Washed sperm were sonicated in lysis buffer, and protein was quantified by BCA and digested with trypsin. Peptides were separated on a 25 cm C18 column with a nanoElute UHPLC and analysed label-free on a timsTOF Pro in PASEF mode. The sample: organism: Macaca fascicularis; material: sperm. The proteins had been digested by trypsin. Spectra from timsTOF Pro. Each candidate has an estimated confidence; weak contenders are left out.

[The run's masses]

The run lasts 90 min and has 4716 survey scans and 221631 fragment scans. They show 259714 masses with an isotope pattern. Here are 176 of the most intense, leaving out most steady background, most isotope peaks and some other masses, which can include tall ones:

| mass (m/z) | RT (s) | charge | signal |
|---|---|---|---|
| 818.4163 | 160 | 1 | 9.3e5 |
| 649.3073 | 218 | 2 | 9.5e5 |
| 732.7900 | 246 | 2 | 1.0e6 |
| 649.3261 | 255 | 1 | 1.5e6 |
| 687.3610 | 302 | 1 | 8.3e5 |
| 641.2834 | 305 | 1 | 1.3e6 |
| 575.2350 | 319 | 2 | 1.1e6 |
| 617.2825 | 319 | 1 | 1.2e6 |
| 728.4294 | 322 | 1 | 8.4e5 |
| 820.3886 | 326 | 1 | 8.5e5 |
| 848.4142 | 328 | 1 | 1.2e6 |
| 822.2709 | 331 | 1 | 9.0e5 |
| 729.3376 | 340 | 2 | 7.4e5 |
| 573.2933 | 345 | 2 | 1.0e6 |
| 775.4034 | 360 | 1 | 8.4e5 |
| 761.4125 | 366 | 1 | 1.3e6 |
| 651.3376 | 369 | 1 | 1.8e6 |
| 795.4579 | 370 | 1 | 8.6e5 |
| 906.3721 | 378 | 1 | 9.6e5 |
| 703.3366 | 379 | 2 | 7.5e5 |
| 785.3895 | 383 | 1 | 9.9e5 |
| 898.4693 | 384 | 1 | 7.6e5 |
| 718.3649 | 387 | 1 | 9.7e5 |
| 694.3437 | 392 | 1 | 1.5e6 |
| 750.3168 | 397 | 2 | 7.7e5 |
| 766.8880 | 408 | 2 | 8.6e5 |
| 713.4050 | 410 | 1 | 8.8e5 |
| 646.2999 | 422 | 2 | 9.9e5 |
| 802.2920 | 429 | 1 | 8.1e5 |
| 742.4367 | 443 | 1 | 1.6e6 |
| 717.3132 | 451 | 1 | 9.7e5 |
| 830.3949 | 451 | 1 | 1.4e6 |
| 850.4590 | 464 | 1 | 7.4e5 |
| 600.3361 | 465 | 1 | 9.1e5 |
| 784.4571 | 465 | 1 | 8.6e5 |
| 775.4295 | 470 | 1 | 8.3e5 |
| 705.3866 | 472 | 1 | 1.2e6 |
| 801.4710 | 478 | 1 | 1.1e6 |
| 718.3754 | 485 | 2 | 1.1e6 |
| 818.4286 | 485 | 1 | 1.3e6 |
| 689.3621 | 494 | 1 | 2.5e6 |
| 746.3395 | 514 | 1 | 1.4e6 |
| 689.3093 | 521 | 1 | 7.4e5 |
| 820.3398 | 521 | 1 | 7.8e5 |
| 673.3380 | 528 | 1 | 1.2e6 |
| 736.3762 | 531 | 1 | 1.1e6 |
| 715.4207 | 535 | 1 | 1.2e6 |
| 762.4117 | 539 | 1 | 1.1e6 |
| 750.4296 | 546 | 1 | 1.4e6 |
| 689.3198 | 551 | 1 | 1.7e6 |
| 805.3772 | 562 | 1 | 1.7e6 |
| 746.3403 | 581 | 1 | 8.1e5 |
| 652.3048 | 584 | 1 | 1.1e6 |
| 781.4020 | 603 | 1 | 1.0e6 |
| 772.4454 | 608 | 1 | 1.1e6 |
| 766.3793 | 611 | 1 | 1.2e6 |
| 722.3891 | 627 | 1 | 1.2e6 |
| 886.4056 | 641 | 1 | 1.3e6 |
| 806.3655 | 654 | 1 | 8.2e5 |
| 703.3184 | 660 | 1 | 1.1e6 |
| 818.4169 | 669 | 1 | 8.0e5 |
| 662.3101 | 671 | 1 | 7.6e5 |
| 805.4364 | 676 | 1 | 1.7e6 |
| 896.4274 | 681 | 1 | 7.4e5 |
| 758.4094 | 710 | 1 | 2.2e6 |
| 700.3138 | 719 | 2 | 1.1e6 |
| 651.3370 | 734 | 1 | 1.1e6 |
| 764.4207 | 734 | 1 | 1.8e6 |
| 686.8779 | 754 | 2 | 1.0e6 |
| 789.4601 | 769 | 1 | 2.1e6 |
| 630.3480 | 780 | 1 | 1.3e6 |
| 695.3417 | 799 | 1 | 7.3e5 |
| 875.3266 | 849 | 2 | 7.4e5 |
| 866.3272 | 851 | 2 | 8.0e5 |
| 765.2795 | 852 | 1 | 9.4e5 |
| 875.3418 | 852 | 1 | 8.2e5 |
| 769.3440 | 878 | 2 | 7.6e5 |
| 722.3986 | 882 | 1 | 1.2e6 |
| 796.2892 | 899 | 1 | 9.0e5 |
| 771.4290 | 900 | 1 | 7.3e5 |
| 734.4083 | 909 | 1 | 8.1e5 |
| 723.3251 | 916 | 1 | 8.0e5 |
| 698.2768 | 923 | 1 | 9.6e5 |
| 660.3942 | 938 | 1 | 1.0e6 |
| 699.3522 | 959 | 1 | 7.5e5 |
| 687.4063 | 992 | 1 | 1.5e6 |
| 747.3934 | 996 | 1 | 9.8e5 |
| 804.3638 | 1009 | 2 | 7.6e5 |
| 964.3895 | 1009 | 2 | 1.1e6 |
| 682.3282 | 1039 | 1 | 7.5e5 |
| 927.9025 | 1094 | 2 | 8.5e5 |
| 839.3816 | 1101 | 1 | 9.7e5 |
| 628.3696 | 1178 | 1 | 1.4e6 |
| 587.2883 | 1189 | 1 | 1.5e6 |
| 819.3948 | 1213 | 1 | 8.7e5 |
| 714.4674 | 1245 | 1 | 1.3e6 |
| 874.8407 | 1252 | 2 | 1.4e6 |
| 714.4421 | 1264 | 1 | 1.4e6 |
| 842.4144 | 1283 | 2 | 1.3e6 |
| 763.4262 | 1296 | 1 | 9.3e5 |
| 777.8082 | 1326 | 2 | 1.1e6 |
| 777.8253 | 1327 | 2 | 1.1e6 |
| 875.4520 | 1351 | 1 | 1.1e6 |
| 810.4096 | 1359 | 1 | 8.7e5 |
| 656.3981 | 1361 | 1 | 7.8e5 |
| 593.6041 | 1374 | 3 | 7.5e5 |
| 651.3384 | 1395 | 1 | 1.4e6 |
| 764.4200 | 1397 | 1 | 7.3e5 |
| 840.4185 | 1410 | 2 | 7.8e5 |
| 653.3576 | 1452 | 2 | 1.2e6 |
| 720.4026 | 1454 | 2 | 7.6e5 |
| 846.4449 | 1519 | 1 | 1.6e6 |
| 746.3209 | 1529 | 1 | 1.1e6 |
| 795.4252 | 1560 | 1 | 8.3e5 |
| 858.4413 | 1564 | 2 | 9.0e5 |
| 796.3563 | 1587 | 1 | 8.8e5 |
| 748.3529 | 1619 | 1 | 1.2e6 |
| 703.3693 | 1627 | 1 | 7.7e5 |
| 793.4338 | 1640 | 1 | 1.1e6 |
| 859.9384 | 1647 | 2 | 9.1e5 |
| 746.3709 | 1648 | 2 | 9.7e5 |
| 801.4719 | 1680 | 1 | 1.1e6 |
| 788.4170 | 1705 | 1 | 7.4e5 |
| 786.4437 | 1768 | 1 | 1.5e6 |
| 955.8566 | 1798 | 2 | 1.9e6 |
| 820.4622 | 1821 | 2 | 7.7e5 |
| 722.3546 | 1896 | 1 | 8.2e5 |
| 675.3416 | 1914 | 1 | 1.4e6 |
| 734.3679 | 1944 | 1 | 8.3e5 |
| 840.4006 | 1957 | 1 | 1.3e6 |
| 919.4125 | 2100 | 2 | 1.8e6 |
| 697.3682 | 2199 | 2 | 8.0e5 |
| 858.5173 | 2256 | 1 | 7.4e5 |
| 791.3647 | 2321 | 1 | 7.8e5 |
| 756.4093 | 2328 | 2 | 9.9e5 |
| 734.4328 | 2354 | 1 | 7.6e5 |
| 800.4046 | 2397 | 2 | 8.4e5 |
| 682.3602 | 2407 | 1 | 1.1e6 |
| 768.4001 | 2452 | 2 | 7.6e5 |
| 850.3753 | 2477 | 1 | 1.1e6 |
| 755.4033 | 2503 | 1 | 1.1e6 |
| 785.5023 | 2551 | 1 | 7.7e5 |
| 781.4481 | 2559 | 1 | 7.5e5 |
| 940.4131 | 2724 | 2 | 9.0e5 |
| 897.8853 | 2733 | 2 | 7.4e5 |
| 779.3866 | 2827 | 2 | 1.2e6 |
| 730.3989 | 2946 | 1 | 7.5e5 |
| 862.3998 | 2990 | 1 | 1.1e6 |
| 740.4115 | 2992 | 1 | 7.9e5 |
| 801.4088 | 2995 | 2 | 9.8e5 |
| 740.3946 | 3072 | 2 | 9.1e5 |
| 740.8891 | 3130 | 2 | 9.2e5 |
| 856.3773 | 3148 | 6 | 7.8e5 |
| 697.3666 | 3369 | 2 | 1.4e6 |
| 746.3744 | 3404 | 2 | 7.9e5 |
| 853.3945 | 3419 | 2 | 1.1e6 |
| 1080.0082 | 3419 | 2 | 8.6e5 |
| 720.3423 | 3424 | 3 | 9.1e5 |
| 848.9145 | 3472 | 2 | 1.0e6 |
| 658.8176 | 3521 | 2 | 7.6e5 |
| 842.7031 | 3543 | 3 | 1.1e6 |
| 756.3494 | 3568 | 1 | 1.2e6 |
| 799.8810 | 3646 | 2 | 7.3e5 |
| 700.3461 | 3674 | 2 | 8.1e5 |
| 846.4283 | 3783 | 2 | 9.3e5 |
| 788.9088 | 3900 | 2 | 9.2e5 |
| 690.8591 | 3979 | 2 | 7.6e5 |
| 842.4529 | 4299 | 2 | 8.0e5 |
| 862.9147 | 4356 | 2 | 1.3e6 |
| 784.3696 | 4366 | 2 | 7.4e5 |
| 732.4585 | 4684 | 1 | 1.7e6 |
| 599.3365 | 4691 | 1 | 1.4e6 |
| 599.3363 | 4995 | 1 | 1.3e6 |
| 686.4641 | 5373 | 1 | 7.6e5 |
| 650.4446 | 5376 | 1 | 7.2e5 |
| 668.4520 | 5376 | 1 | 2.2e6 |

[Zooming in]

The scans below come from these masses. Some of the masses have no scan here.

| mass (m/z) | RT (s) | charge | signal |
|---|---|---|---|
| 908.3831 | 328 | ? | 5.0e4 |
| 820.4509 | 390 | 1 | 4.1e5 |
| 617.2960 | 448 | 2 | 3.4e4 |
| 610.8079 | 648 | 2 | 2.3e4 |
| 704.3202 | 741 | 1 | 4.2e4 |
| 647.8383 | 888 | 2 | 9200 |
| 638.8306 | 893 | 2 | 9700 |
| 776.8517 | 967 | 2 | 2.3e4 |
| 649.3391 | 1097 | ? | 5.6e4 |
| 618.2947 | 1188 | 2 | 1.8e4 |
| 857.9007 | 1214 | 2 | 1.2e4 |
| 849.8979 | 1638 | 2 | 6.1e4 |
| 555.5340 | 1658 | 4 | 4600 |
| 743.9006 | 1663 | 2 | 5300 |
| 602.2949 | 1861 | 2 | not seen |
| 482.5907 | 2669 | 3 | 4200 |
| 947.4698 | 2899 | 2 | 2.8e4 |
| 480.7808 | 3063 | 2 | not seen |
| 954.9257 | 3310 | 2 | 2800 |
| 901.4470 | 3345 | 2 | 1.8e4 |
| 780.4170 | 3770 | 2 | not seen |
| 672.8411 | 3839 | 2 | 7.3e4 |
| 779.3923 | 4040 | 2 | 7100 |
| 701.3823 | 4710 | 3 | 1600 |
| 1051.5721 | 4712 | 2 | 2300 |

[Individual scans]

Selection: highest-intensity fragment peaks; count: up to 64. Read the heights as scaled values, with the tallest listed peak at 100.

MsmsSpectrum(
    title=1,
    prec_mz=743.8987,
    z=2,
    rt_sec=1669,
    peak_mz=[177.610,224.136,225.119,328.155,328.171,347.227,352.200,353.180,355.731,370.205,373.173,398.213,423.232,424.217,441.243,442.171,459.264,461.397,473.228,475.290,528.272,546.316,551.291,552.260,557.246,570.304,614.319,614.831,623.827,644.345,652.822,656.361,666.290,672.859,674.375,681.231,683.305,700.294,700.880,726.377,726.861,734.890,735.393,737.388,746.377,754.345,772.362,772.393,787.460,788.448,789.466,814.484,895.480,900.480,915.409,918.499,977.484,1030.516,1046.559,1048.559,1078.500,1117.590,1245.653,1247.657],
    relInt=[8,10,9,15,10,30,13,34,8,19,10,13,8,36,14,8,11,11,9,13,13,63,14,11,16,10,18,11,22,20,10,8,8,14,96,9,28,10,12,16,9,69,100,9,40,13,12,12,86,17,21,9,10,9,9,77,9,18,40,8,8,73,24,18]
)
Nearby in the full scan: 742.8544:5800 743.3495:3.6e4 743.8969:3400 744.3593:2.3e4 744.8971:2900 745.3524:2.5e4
Assignments:
  735.393 p-NH3++
  674.375 y6
  787.460 y7
  918.499 y8
  1117.590 y10
  734.890 p-H2O++
  546.316 y5
  1046.559 y9
  424.217 b4-NH3
  353.180 b3-NH3
  347.227 y3
  683.305 b6-NH3
  1245.653 y11
  370.205 b3
  614.319 y11-H2O++
  551.291 b5-H2O
  441.243 b4
  352.200 b3-H2O
  475.290 y4
  224.136 b2-H2O
  225.119 b2-NH3
  900.480 y8-H2O
  423.232 b4-H2O
  656.361 y6-H2O
Likeliest peptide: QLQAQMLQAQVTK, probability 99%

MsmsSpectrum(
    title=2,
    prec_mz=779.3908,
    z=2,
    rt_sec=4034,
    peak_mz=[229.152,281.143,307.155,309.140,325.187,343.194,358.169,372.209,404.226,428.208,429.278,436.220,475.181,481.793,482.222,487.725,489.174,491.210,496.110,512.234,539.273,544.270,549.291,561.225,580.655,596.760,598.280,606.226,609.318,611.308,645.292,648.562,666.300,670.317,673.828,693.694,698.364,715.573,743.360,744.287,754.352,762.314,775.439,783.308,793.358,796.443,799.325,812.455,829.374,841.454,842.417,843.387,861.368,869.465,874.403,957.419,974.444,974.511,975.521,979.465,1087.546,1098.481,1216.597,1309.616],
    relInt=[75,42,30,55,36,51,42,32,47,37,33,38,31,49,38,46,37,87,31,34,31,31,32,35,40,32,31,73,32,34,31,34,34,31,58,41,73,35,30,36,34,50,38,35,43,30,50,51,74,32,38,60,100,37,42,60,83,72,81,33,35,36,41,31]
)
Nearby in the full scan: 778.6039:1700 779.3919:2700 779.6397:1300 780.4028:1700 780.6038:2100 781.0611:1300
Assignments:
  861.368 b8
  974.444 b9
  229.152 y2
  957.419 b9-NH3
  812.455 y7
  343.194 y3
  1087.546 b10
  598.280 b6-NH3
Likeliest peptide: TISAQNMDILQNPL, probability 90%

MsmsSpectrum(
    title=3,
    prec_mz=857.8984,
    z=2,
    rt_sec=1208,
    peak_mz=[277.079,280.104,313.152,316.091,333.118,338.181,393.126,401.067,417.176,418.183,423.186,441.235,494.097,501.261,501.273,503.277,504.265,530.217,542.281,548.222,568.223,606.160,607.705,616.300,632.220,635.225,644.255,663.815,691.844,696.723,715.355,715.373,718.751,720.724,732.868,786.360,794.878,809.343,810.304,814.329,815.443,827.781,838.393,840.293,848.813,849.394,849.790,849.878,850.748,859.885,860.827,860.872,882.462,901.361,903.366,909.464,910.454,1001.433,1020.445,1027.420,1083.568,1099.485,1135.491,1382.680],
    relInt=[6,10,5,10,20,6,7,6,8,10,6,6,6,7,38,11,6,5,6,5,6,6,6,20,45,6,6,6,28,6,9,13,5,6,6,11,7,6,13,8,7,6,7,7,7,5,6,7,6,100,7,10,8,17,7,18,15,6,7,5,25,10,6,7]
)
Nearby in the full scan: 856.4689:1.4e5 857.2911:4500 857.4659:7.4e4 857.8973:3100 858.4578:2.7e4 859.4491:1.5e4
Assignments:
  632.220 b6
  501.273 y4
  691.844 y13++
  1083.568 y10
  333.118 b3
  616.300 y5
  901.361 b9
  715.373 y6
  316.091 b3-NH3
  1382.680 y13
  542.281 y10++
  849.394 p-NH3++
Likeliest peptide: M(+15.99)GQPSDPTAVVDPQTR, probability 90%

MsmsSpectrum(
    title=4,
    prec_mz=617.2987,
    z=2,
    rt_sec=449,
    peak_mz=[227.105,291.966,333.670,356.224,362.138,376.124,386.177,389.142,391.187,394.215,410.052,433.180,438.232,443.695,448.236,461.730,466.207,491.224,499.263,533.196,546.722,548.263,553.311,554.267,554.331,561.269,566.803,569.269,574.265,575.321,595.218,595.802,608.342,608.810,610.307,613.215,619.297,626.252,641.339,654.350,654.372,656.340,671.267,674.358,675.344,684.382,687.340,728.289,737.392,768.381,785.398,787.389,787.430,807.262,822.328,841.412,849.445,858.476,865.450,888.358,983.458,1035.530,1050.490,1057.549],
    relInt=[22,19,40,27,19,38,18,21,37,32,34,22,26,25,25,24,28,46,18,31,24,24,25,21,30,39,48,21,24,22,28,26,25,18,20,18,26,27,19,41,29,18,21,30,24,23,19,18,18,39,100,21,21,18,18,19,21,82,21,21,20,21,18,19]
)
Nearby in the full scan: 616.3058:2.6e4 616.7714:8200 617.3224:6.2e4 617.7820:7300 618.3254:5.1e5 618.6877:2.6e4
Assignments:
  858.476 y7
  561.269 y4
  376.124 b3
  394.215 y6++
  674.358 y5
  787.389 b7
  787.430 y6
Likeliest peptide: C(+57.02)SQAIINYHK, probability 90%

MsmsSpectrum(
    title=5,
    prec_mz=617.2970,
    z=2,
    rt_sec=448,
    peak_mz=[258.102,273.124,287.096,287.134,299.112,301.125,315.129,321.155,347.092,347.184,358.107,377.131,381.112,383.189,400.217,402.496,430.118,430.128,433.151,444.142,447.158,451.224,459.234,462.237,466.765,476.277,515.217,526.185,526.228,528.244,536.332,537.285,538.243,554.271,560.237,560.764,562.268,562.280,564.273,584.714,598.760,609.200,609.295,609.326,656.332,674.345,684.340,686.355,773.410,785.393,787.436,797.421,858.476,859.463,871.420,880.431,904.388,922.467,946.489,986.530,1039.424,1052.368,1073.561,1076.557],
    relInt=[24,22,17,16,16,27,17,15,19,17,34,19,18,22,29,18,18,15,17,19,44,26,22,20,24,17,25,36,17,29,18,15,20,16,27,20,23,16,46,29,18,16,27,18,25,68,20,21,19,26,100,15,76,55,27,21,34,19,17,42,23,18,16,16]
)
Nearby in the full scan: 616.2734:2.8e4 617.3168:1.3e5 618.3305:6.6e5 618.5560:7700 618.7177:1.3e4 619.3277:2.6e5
Assignments:
  787.436 y6
  858.476 y7
  447.158 b4
  986.530 y8
  560.237 b5
  1073.561 y9
  537.285 y9++
Likeliest peptide: C(+57.02)SQAIINYHK, probability 90%

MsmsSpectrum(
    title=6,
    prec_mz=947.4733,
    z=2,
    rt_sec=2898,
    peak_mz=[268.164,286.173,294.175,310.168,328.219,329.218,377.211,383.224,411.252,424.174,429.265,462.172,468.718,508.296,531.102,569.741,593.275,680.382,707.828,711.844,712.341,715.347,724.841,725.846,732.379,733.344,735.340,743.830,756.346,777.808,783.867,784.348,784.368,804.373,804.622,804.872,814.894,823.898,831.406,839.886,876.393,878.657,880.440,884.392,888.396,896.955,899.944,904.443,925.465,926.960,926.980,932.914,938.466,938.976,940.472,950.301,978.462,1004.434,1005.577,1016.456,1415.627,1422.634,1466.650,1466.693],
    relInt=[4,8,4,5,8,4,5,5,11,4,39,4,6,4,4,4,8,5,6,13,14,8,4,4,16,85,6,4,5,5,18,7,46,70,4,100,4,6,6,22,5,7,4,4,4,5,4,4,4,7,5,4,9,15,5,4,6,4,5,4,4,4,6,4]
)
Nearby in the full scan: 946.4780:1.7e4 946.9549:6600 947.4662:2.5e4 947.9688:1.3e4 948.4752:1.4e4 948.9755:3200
Assignments:
  733.344 y13++
  429.265 b4
  783.867 y14++
  732.379 y6
  411.252 b4-H2O
  938.466 p-H2O++
  715.347 y6-NH3
  328.219 b3
  831.406 y15-H2O++
  896.955 y16++
Likeliest peptide: TLLTPGPGDYFPEKSTK(+43.01), probability 25%; or TLLTPGPGDYFPEK(+43.01)STK, probability 10%
The site of the modification is ambiguous.

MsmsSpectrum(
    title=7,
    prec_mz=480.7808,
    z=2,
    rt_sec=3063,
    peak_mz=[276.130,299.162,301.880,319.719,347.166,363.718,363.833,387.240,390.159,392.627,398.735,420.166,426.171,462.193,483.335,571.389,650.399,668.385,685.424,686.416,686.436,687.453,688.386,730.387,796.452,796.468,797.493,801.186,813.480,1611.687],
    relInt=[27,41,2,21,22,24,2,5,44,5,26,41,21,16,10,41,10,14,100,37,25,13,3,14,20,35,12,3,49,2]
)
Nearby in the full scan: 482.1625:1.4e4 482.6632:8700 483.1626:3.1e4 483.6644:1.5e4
Assignments:
  685.424 y6
  813.480 y7
  571.389 y5
  796.468 y7-NH3
  276.130 b2
  398.735 y7-NH3++
  483.335 y4-NH3
Likeliest peptide: FQNAILVR, probability 15%; or FQNALLVR, probability 15%; or FQNALIVR, probability 15%
Leucine and isoleucine cannot be told apart here.

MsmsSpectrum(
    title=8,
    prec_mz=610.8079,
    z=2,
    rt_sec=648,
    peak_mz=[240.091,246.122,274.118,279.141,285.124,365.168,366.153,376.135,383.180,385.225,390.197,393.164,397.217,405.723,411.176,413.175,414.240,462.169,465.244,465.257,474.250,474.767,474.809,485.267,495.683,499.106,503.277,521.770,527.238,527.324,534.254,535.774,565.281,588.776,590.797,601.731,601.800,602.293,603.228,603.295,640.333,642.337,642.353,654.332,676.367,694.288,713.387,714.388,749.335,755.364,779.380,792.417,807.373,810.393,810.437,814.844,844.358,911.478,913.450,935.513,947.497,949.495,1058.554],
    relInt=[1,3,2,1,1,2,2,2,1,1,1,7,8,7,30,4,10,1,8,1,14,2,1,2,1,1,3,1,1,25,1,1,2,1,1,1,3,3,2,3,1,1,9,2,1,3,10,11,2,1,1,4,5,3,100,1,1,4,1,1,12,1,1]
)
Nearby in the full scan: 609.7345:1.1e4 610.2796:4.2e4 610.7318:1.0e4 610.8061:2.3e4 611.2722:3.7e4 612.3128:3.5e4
Assignments:
  810.437 y8
  411.176 b3
  527.324 y5
  474.250 y9++
  947.497 y9
  713.387 y7
  414.240 y4
  642.353 y6
  465.244 y9-H2O++
  397.217 y4-NH3
  405.723 y8++
  393.164 b3-H2O
  807.373 b7
  246.122 a2
  694.288 b6
  601.800 p-H2O++
  602.293 p-NH3++
  274.118 b2
  779.380 a7
  383.180 a3
Likeliest peptide: C(+57.02)IHPADIPAAR, probability 99%

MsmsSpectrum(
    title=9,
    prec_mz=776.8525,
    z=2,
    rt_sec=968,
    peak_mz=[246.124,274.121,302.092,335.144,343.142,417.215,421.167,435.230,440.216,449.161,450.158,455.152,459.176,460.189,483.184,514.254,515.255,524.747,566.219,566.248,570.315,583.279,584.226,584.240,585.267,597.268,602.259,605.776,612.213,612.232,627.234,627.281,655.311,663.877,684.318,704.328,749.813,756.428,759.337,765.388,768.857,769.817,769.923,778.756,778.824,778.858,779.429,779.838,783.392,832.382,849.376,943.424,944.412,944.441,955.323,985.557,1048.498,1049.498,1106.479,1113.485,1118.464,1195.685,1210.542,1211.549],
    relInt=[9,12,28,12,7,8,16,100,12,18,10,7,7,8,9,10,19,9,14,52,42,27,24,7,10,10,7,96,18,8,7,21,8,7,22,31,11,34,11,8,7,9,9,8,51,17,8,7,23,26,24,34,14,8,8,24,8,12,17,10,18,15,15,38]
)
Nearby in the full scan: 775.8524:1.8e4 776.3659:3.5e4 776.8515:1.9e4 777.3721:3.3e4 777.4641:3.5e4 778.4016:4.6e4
Assignments:
  435.230 y3
  605.776 y11++
  566.248 b7-H2O
  704.328 y6
  832.382 y7
  849.376 b9
  1118.464 b12
  1210.542 y11
  1113.485 y10
  597.268 y11-NH3++
  655.311 y12++
Likeliest peptide: GGEVPGSHQGPDPYR, probability 85%

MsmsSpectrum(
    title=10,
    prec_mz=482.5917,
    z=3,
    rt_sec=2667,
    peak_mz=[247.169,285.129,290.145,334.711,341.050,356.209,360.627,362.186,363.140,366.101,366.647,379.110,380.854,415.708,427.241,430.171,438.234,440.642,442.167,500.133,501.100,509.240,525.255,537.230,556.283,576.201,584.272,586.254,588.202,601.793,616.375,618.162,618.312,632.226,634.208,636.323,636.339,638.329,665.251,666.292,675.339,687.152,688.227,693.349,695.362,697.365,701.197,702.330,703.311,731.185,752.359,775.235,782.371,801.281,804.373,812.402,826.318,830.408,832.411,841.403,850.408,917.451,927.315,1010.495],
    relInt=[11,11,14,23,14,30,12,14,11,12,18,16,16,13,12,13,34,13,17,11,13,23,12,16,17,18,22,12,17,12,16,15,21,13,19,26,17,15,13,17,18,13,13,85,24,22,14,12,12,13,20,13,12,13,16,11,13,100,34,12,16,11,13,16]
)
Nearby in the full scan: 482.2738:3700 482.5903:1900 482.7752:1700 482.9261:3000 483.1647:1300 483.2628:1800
Assignments:
  830.408 y8
  693.349 y7
  438.234 y4
  675.339 y7-H2O
  636.339 y6
  616.375 b5
  415.708 y8++
  601.793 y11-NH3++
  812.402 y8-H2O
Likeliest peptide: ILELFHGPTGSFK, probability 70%

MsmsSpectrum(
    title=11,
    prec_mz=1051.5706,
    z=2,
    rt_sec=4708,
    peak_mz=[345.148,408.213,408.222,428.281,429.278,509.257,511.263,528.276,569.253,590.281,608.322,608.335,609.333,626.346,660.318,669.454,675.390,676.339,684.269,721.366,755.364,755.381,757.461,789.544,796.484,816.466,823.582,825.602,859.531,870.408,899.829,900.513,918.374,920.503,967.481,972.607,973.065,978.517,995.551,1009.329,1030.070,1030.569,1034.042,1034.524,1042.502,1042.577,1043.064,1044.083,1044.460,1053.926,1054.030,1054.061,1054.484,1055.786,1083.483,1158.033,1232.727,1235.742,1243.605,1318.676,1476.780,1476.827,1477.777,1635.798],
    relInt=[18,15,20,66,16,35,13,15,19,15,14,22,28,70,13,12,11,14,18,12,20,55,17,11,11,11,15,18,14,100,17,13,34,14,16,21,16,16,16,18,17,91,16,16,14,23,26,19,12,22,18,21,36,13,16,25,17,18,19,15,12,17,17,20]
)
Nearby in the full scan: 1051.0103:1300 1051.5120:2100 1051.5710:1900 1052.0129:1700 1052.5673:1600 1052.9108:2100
Assignments: nothing assigned
Likeliest peptide: no confident match

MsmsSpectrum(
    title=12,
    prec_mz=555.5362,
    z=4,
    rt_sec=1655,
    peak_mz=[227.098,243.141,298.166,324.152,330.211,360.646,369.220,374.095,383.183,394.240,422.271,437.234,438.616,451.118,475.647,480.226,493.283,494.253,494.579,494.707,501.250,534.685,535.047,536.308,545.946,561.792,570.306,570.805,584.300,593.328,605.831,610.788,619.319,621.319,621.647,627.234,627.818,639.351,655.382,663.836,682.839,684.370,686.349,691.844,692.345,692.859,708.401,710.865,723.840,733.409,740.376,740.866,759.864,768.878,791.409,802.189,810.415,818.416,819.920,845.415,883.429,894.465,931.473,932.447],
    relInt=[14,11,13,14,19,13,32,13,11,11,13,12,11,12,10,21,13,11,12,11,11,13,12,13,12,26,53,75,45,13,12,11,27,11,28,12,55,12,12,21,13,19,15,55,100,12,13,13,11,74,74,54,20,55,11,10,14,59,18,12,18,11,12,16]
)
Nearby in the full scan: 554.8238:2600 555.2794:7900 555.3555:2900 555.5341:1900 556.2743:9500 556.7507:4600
Assignments:
  733.409 y6-NH3
  740.376 y13++
  818.416 y15++
  691.844 y12++
  627.818 y10++
  768.878 y14++
  570.306 y9++
  584.300 b5
  369.220 y3
  619.319 y10-NH3++
  561.792 y9-NH3++
  759.864 y14-H2O++
  330.211 a3
  593.328 internal PLPEVG
  682.839 y12-H2O++
  536.308 internal PLPEV
  545.946 y15+++
  437.234 internal PLPE
  931.473 y17++
  894.465 b9
  621.319 y17+++
Likeliest peptide: FPLPEVGPGADTC(+57.02)KPQRPPR, probability 90%

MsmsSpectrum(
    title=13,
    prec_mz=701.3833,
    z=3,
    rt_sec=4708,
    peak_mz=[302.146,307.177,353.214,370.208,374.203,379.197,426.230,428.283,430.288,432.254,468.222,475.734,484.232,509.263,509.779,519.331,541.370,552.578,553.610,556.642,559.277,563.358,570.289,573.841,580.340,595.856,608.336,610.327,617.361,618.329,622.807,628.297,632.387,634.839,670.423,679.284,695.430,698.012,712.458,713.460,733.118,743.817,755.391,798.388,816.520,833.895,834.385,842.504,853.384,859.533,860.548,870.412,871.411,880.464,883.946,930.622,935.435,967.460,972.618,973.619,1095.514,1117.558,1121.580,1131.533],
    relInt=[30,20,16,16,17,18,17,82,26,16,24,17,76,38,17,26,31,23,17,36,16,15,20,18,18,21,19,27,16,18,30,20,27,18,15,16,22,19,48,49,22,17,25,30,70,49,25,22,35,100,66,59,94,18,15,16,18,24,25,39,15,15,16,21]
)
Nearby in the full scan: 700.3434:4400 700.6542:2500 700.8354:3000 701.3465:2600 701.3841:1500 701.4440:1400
Assignments:
  859.533 y7
  428.283 y4
  870.412 b8
  712.458 y6
  509.263 b5-H2O
  853.384 b8-NH3
  541.370 y5
  972.618 y8
  755.391 b7
  967.460 b9
  695.430 y6-NH3
  842.504 y7-NH3
  307.177 b3-H2O
  608.336 b6-H2O
  880.464 y15-H2O++
  374.203 internal PYL
  426.230 b4
  432.254 internal LFK(+43.01)
Likeliest peptide: NPLTTVEDPYLFK(+43.01)LPALK, probability 90%

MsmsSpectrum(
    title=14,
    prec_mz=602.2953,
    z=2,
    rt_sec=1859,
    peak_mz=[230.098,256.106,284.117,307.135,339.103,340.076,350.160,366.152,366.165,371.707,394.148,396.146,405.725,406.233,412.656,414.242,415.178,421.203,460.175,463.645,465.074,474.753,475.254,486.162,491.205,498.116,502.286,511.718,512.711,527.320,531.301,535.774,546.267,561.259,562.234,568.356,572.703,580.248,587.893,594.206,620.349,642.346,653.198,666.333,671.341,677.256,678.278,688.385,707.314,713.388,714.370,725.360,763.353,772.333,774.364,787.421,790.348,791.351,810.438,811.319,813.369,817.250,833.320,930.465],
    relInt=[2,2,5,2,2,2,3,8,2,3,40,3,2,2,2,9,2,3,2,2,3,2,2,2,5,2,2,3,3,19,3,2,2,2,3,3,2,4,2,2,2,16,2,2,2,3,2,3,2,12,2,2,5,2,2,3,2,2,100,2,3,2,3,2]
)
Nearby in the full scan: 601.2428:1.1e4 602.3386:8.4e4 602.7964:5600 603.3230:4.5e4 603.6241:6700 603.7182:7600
Compared with scan 8, the neutral mass is about 17.03 Da lighter. Recurring here: scan 8's y4, y5, y6, y7, y8 and y8++. Moved by the same mass: scan 8's b3 to 394.148, b6 to 677.256, b7 to 790.348.
Assignments:
  810.438 y8
  394.148 b3
  527.320 y5
  642.346 y6
  713.388 y7
  414.242 y4
  491.205 b4
  677.256 b6
  562.234 b5
  405.725 y8++
  366.165 a3
  791.351 b7 13C
  790.348 b7
  930.465 y9-NH3
  772.333 b7-H2O
Likeliest peptide: C(+39.99)IHPADIPAAR, probability 70%

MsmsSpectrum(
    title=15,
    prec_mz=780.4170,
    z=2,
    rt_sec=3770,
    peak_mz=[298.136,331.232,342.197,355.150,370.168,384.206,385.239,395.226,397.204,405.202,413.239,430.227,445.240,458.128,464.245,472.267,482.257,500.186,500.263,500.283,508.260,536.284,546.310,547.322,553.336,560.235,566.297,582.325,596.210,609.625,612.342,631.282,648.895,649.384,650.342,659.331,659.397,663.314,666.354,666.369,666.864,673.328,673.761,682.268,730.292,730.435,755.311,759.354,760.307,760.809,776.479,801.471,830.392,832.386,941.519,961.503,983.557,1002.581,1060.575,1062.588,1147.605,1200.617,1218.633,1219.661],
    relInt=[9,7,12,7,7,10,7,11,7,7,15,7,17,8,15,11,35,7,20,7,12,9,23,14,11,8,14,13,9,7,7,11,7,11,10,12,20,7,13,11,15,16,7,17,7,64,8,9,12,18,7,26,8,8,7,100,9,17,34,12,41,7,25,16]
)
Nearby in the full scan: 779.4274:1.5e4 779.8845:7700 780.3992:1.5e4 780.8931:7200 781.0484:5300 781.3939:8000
Assignments:
  961.503 y9
  730.435 y7
  1147.605 y11
  482.257 b5-H2O
  1060.575 y10
  801.471 y8
  1218.633 y12
  546.310 y5
  659.397 y6
  500.263 b5
  413.239 b4
  342.197 b3
  666.369 y13++
  472.267 a5
  395.226 b4-H2O
  759.354 b7
  830.392 b8
  331.232 y3
  385.239 a4
  1200.617 y12-H2O
Likeliest peptide: EVLASVC(+57.02)AAITNIAK, probability 99%

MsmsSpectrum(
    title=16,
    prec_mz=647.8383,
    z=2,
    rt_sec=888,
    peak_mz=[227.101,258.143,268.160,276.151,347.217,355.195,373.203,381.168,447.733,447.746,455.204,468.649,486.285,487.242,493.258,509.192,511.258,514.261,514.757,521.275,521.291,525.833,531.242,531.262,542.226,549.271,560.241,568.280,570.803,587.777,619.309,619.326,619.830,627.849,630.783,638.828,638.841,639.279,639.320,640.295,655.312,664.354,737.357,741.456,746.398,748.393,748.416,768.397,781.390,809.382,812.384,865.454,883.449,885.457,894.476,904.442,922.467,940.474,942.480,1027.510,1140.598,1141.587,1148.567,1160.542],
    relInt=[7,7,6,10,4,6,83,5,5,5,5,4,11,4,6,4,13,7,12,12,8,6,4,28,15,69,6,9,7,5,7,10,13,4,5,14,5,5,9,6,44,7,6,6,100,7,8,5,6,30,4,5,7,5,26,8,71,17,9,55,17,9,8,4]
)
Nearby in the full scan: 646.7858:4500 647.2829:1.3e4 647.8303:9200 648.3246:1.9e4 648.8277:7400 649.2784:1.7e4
Assignments:
  746.398 y6
  373.203 y3
  922.467 b9
  549.271 b6
  1027.510 y9
  809.382 b8
  531.262 b6-H2O
  894.476 a9
  1140.598 y10
  940.474 y8
  619.830 y11++ 13C
  511.258 internal HPYL
  521.275 a6
  486.285 y4
  619.326 y11++
  276.151 y2
  639.320 p-NH3++
  1148.567 b11
  904.442 b9-H2O
  883.449 y7
  227.101 internal PE
  514.261 y9++
  570.803 y10++
  258.143 y2-H2O
  268.160 b3
  355.195 b4
  781.390 a8
  865.454 y7-H2O
  638.841 p-H2O++
Likeliest peptide: GPISGHPYLPEK, probability 99%

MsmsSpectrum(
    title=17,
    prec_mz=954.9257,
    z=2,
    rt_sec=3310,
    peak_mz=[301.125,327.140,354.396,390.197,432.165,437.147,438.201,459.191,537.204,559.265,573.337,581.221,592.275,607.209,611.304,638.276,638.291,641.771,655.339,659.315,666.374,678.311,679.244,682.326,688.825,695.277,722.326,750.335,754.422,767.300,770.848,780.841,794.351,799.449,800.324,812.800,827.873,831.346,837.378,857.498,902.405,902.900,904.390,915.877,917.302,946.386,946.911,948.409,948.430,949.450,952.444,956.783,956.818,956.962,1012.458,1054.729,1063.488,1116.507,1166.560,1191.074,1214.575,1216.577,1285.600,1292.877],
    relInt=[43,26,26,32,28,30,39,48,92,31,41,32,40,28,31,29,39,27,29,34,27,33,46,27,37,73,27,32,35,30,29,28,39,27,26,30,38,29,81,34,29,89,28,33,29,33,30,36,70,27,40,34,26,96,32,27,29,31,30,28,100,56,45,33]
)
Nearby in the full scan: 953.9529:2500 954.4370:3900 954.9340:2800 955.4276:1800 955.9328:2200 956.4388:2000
Assignments:
  1214.575 b11
  537.204 y4
  695.277 y6
  1285.600 b12
  952.444 b9
  638.291 b6
  794.351 y7
  438.201 b4
  827.873 b15-H2O++
  678.311 b13-NH3++
  770.848 b14-H2O++
  902.405 b16++
  432.165 internal WNM
  607.209 y5-NH3
Likeliest peptide: NHSVAESLNYVASWNMS, probability 99%

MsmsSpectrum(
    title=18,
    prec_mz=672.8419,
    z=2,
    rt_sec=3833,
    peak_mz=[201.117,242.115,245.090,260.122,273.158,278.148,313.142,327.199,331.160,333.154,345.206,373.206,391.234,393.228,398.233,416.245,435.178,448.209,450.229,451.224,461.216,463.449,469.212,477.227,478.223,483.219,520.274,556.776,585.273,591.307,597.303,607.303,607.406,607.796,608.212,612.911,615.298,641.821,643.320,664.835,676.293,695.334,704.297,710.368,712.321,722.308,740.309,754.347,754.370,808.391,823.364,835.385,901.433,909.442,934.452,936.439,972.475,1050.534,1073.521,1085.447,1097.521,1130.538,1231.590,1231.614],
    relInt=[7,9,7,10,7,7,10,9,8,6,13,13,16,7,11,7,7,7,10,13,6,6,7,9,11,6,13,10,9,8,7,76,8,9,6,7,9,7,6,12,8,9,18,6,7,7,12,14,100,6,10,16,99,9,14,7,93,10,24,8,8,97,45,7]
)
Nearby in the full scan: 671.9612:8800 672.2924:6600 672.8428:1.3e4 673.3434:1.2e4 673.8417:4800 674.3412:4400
Assignments:
  754.370 y6
  901.433 y7
  1130.538 y10
  972.475 y8
  607.303 y5
  1073.521 y9
  391.234 y3
  373.206 b4
  520.274 y4
  451.224 y7++
  478.223 y8-NH3++
  556.776 y10-H2O++
  260.122 internal TGT
  477.227 internal FSEL
  607.796 y11-NH3++
  331.160 internal TGTA
  591.307 b6
  1231.614 y11
  936.439 b9-H2O
  278.148 y2
Likeliest peptide: ITGTAFFSELMK, probability 99%

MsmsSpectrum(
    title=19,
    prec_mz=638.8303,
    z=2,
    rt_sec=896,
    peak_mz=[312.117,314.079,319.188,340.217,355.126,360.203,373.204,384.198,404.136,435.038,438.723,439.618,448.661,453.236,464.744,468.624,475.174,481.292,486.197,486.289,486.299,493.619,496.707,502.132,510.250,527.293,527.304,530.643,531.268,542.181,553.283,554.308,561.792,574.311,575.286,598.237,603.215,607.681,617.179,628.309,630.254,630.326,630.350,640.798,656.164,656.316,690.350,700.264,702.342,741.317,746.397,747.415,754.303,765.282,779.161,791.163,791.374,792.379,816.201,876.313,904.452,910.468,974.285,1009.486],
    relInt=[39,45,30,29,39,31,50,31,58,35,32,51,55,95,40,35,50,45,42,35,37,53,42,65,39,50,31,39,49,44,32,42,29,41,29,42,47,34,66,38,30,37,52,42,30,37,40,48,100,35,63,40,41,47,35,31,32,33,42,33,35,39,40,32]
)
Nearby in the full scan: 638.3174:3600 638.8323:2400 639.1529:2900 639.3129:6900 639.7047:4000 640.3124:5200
Assignments:
  746.397 y6
  373.204 y3
  531.268 b6
  628.309 b7
  630.326 p-NH3++
  486.289 y4
  904.452 b9
  553.283 y10-NH3++
  1009.486 y9
  791.374 b8
  561.792 y10++
Likeliest peptide: GPIS(-18.01)GHPYLPEK, probability 40%

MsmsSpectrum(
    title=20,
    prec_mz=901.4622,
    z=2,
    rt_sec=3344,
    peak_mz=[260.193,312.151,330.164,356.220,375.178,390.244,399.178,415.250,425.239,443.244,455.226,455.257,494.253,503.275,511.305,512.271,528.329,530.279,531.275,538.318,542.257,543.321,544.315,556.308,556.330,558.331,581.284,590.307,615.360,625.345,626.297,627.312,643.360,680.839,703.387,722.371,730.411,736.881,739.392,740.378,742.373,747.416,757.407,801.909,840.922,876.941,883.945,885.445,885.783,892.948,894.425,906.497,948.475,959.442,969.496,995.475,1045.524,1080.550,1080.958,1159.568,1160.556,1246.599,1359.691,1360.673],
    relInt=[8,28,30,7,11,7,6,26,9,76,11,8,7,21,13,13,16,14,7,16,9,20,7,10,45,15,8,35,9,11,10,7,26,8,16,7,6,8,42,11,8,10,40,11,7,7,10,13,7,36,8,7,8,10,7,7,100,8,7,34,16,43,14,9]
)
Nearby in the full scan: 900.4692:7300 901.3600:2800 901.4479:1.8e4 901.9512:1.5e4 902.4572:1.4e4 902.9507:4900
Assignments:
  1045.524 y9
  443.244 b4
  556.330 b5
  1246.599 y11
  739.392 b7-H2O
  757.407 b7
  892.948 p-NH3++
  590.307 y5
  1159.568 y10
  330.164 b3
  312.151 b3-H2O
  643.360 b6
  415.250 a4
  503.275 y4
  703.387 y6
  538.318 b5-H2O
  1359.691 y12
  740.378 b7-NH3
  625.345 b6-H2O
  615.360 a6
  425.239 b4-H2O
  948.475 y8
  260.193 y2
  736.881 y13++
Likeliest peptide: LSELLSNPNMLSNELK, probability 99%

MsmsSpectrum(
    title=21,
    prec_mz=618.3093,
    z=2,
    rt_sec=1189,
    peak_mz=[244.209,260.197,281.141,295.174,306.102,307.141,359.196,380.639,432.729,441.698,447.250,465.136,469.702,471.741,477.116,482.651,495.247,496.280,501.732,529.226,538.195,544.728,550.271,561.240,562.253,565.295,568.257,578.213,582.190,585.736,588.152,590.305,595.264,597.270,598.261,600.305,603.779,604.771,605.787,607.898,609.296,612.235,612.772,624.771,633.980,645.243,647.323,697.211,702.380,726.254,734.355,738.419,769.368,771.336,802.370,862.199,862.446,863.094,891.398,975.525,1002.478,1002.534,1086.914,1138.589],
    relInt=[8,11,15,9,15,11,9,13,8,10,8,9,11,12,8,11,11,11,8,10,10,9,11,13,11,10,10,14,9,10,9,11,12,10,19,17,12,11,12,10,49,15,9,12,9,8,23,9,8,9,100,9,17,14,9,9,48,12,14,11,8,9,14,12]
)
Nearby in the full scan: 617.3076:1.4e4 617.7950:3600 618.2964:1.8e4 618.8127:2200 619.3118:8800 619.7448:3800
Assignments:
  734.355 y7
  862.446 y8
  647.323 y6
  891.398 b8
  590.305 y5
  975.525 y9
Likeliest peptide: EMIKSGMNVAR, probability 99%

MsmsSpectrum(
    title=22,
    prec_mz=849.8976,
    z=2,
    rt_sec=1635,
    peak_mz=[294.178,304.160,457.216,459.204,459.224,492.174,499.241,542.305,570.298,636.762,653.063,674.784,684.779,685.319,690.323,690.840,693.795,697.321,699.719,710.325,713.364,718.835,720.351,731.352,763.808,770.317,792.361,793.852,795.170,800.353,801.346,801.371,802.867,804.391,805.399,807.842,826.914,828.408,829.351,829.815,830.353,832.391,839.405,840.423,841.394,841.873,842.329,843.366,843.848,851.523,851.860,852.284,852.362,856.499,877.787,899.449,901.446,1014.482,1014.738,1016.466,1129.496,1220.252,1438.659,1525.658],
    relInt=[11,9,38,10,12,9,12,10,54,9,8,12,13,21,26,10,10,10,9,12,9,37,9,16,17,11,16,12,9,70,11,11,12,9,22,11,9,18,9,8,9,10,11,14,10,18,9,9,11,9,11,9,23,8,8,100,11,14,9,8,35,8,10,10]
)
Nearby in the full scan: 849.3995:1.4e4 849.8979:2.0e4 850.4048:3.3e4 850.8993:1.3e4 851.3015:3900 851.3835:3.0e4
Assignments:
  899.449 y8
  800.353 b7
  570.298 b5
  457.216 b4
  718.835 y13++
  1129.496 y10
  690.323 y12++
  685.319 b6
  731.352 y6
  1014.482 y9
  710.325 y13-NH3++
  542.305 a5
  841.394 p-NH3++
  304.160 y2
Likeliest peptide: VYGHLDDPAGQEIER, probability 99%

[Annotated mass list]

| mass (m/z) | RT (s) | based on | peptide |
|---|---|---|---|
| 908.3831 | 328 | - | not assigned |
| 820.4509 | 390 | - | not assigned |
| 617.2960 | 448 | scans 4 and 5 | C(+57.02)SQAIINYHK |
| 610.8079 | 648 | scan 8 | C(+57.02)IHPADIPAAR |
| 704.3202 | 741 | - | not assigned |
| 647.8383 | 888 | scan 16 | GPISGHPYLPEK |
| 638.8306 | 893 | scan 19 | GPIS(-18.01)GHPYLPEK (only a guess) |
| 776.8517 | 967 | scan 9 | GGEVPGSHQGPDPYR |
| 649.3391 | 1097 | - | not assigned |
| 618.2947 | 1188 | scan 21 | EMIKSGMNVAR |
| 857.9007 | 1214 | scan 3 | M(+15.99)GQPSDPTAVVDPQTR |
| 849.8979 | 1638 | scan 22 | VYGHLDDPAGQEIER |
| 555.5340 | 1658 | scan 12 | FPLPEVGPGADTC(+57.02)KPQRPPR |
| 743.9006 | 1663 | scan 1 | QLQAQMLQAQVTK |
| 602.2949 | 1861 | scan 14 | C(+39.99)IHPADIPAAR (uncertain) |
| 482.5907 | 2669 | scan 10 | ILELFHGPTGSFK (uncertain) |
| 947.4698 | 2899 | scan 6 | TLLTPGPGDYFPEKSTK(+43.01) (only a guess) |
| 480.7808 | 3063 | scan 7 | FQNAILVR (only a guess) |
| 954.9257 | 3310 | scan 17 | NHSVAESLNYVASWNMS |
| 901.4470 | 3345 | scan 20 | LSELLSNPNMLSNELK |
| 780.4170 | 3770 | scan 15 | EVLASVC(+57.02)AAITNIAK |
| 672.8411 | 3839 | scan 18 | ITGTAFFSELMK |
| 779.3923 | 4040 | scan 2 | TISAQNMDILQNPL |
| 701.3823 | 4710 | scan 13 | NPLTTVEDPYLFK(+43.01)LPALK |
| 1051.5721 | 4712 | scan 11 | not assigned |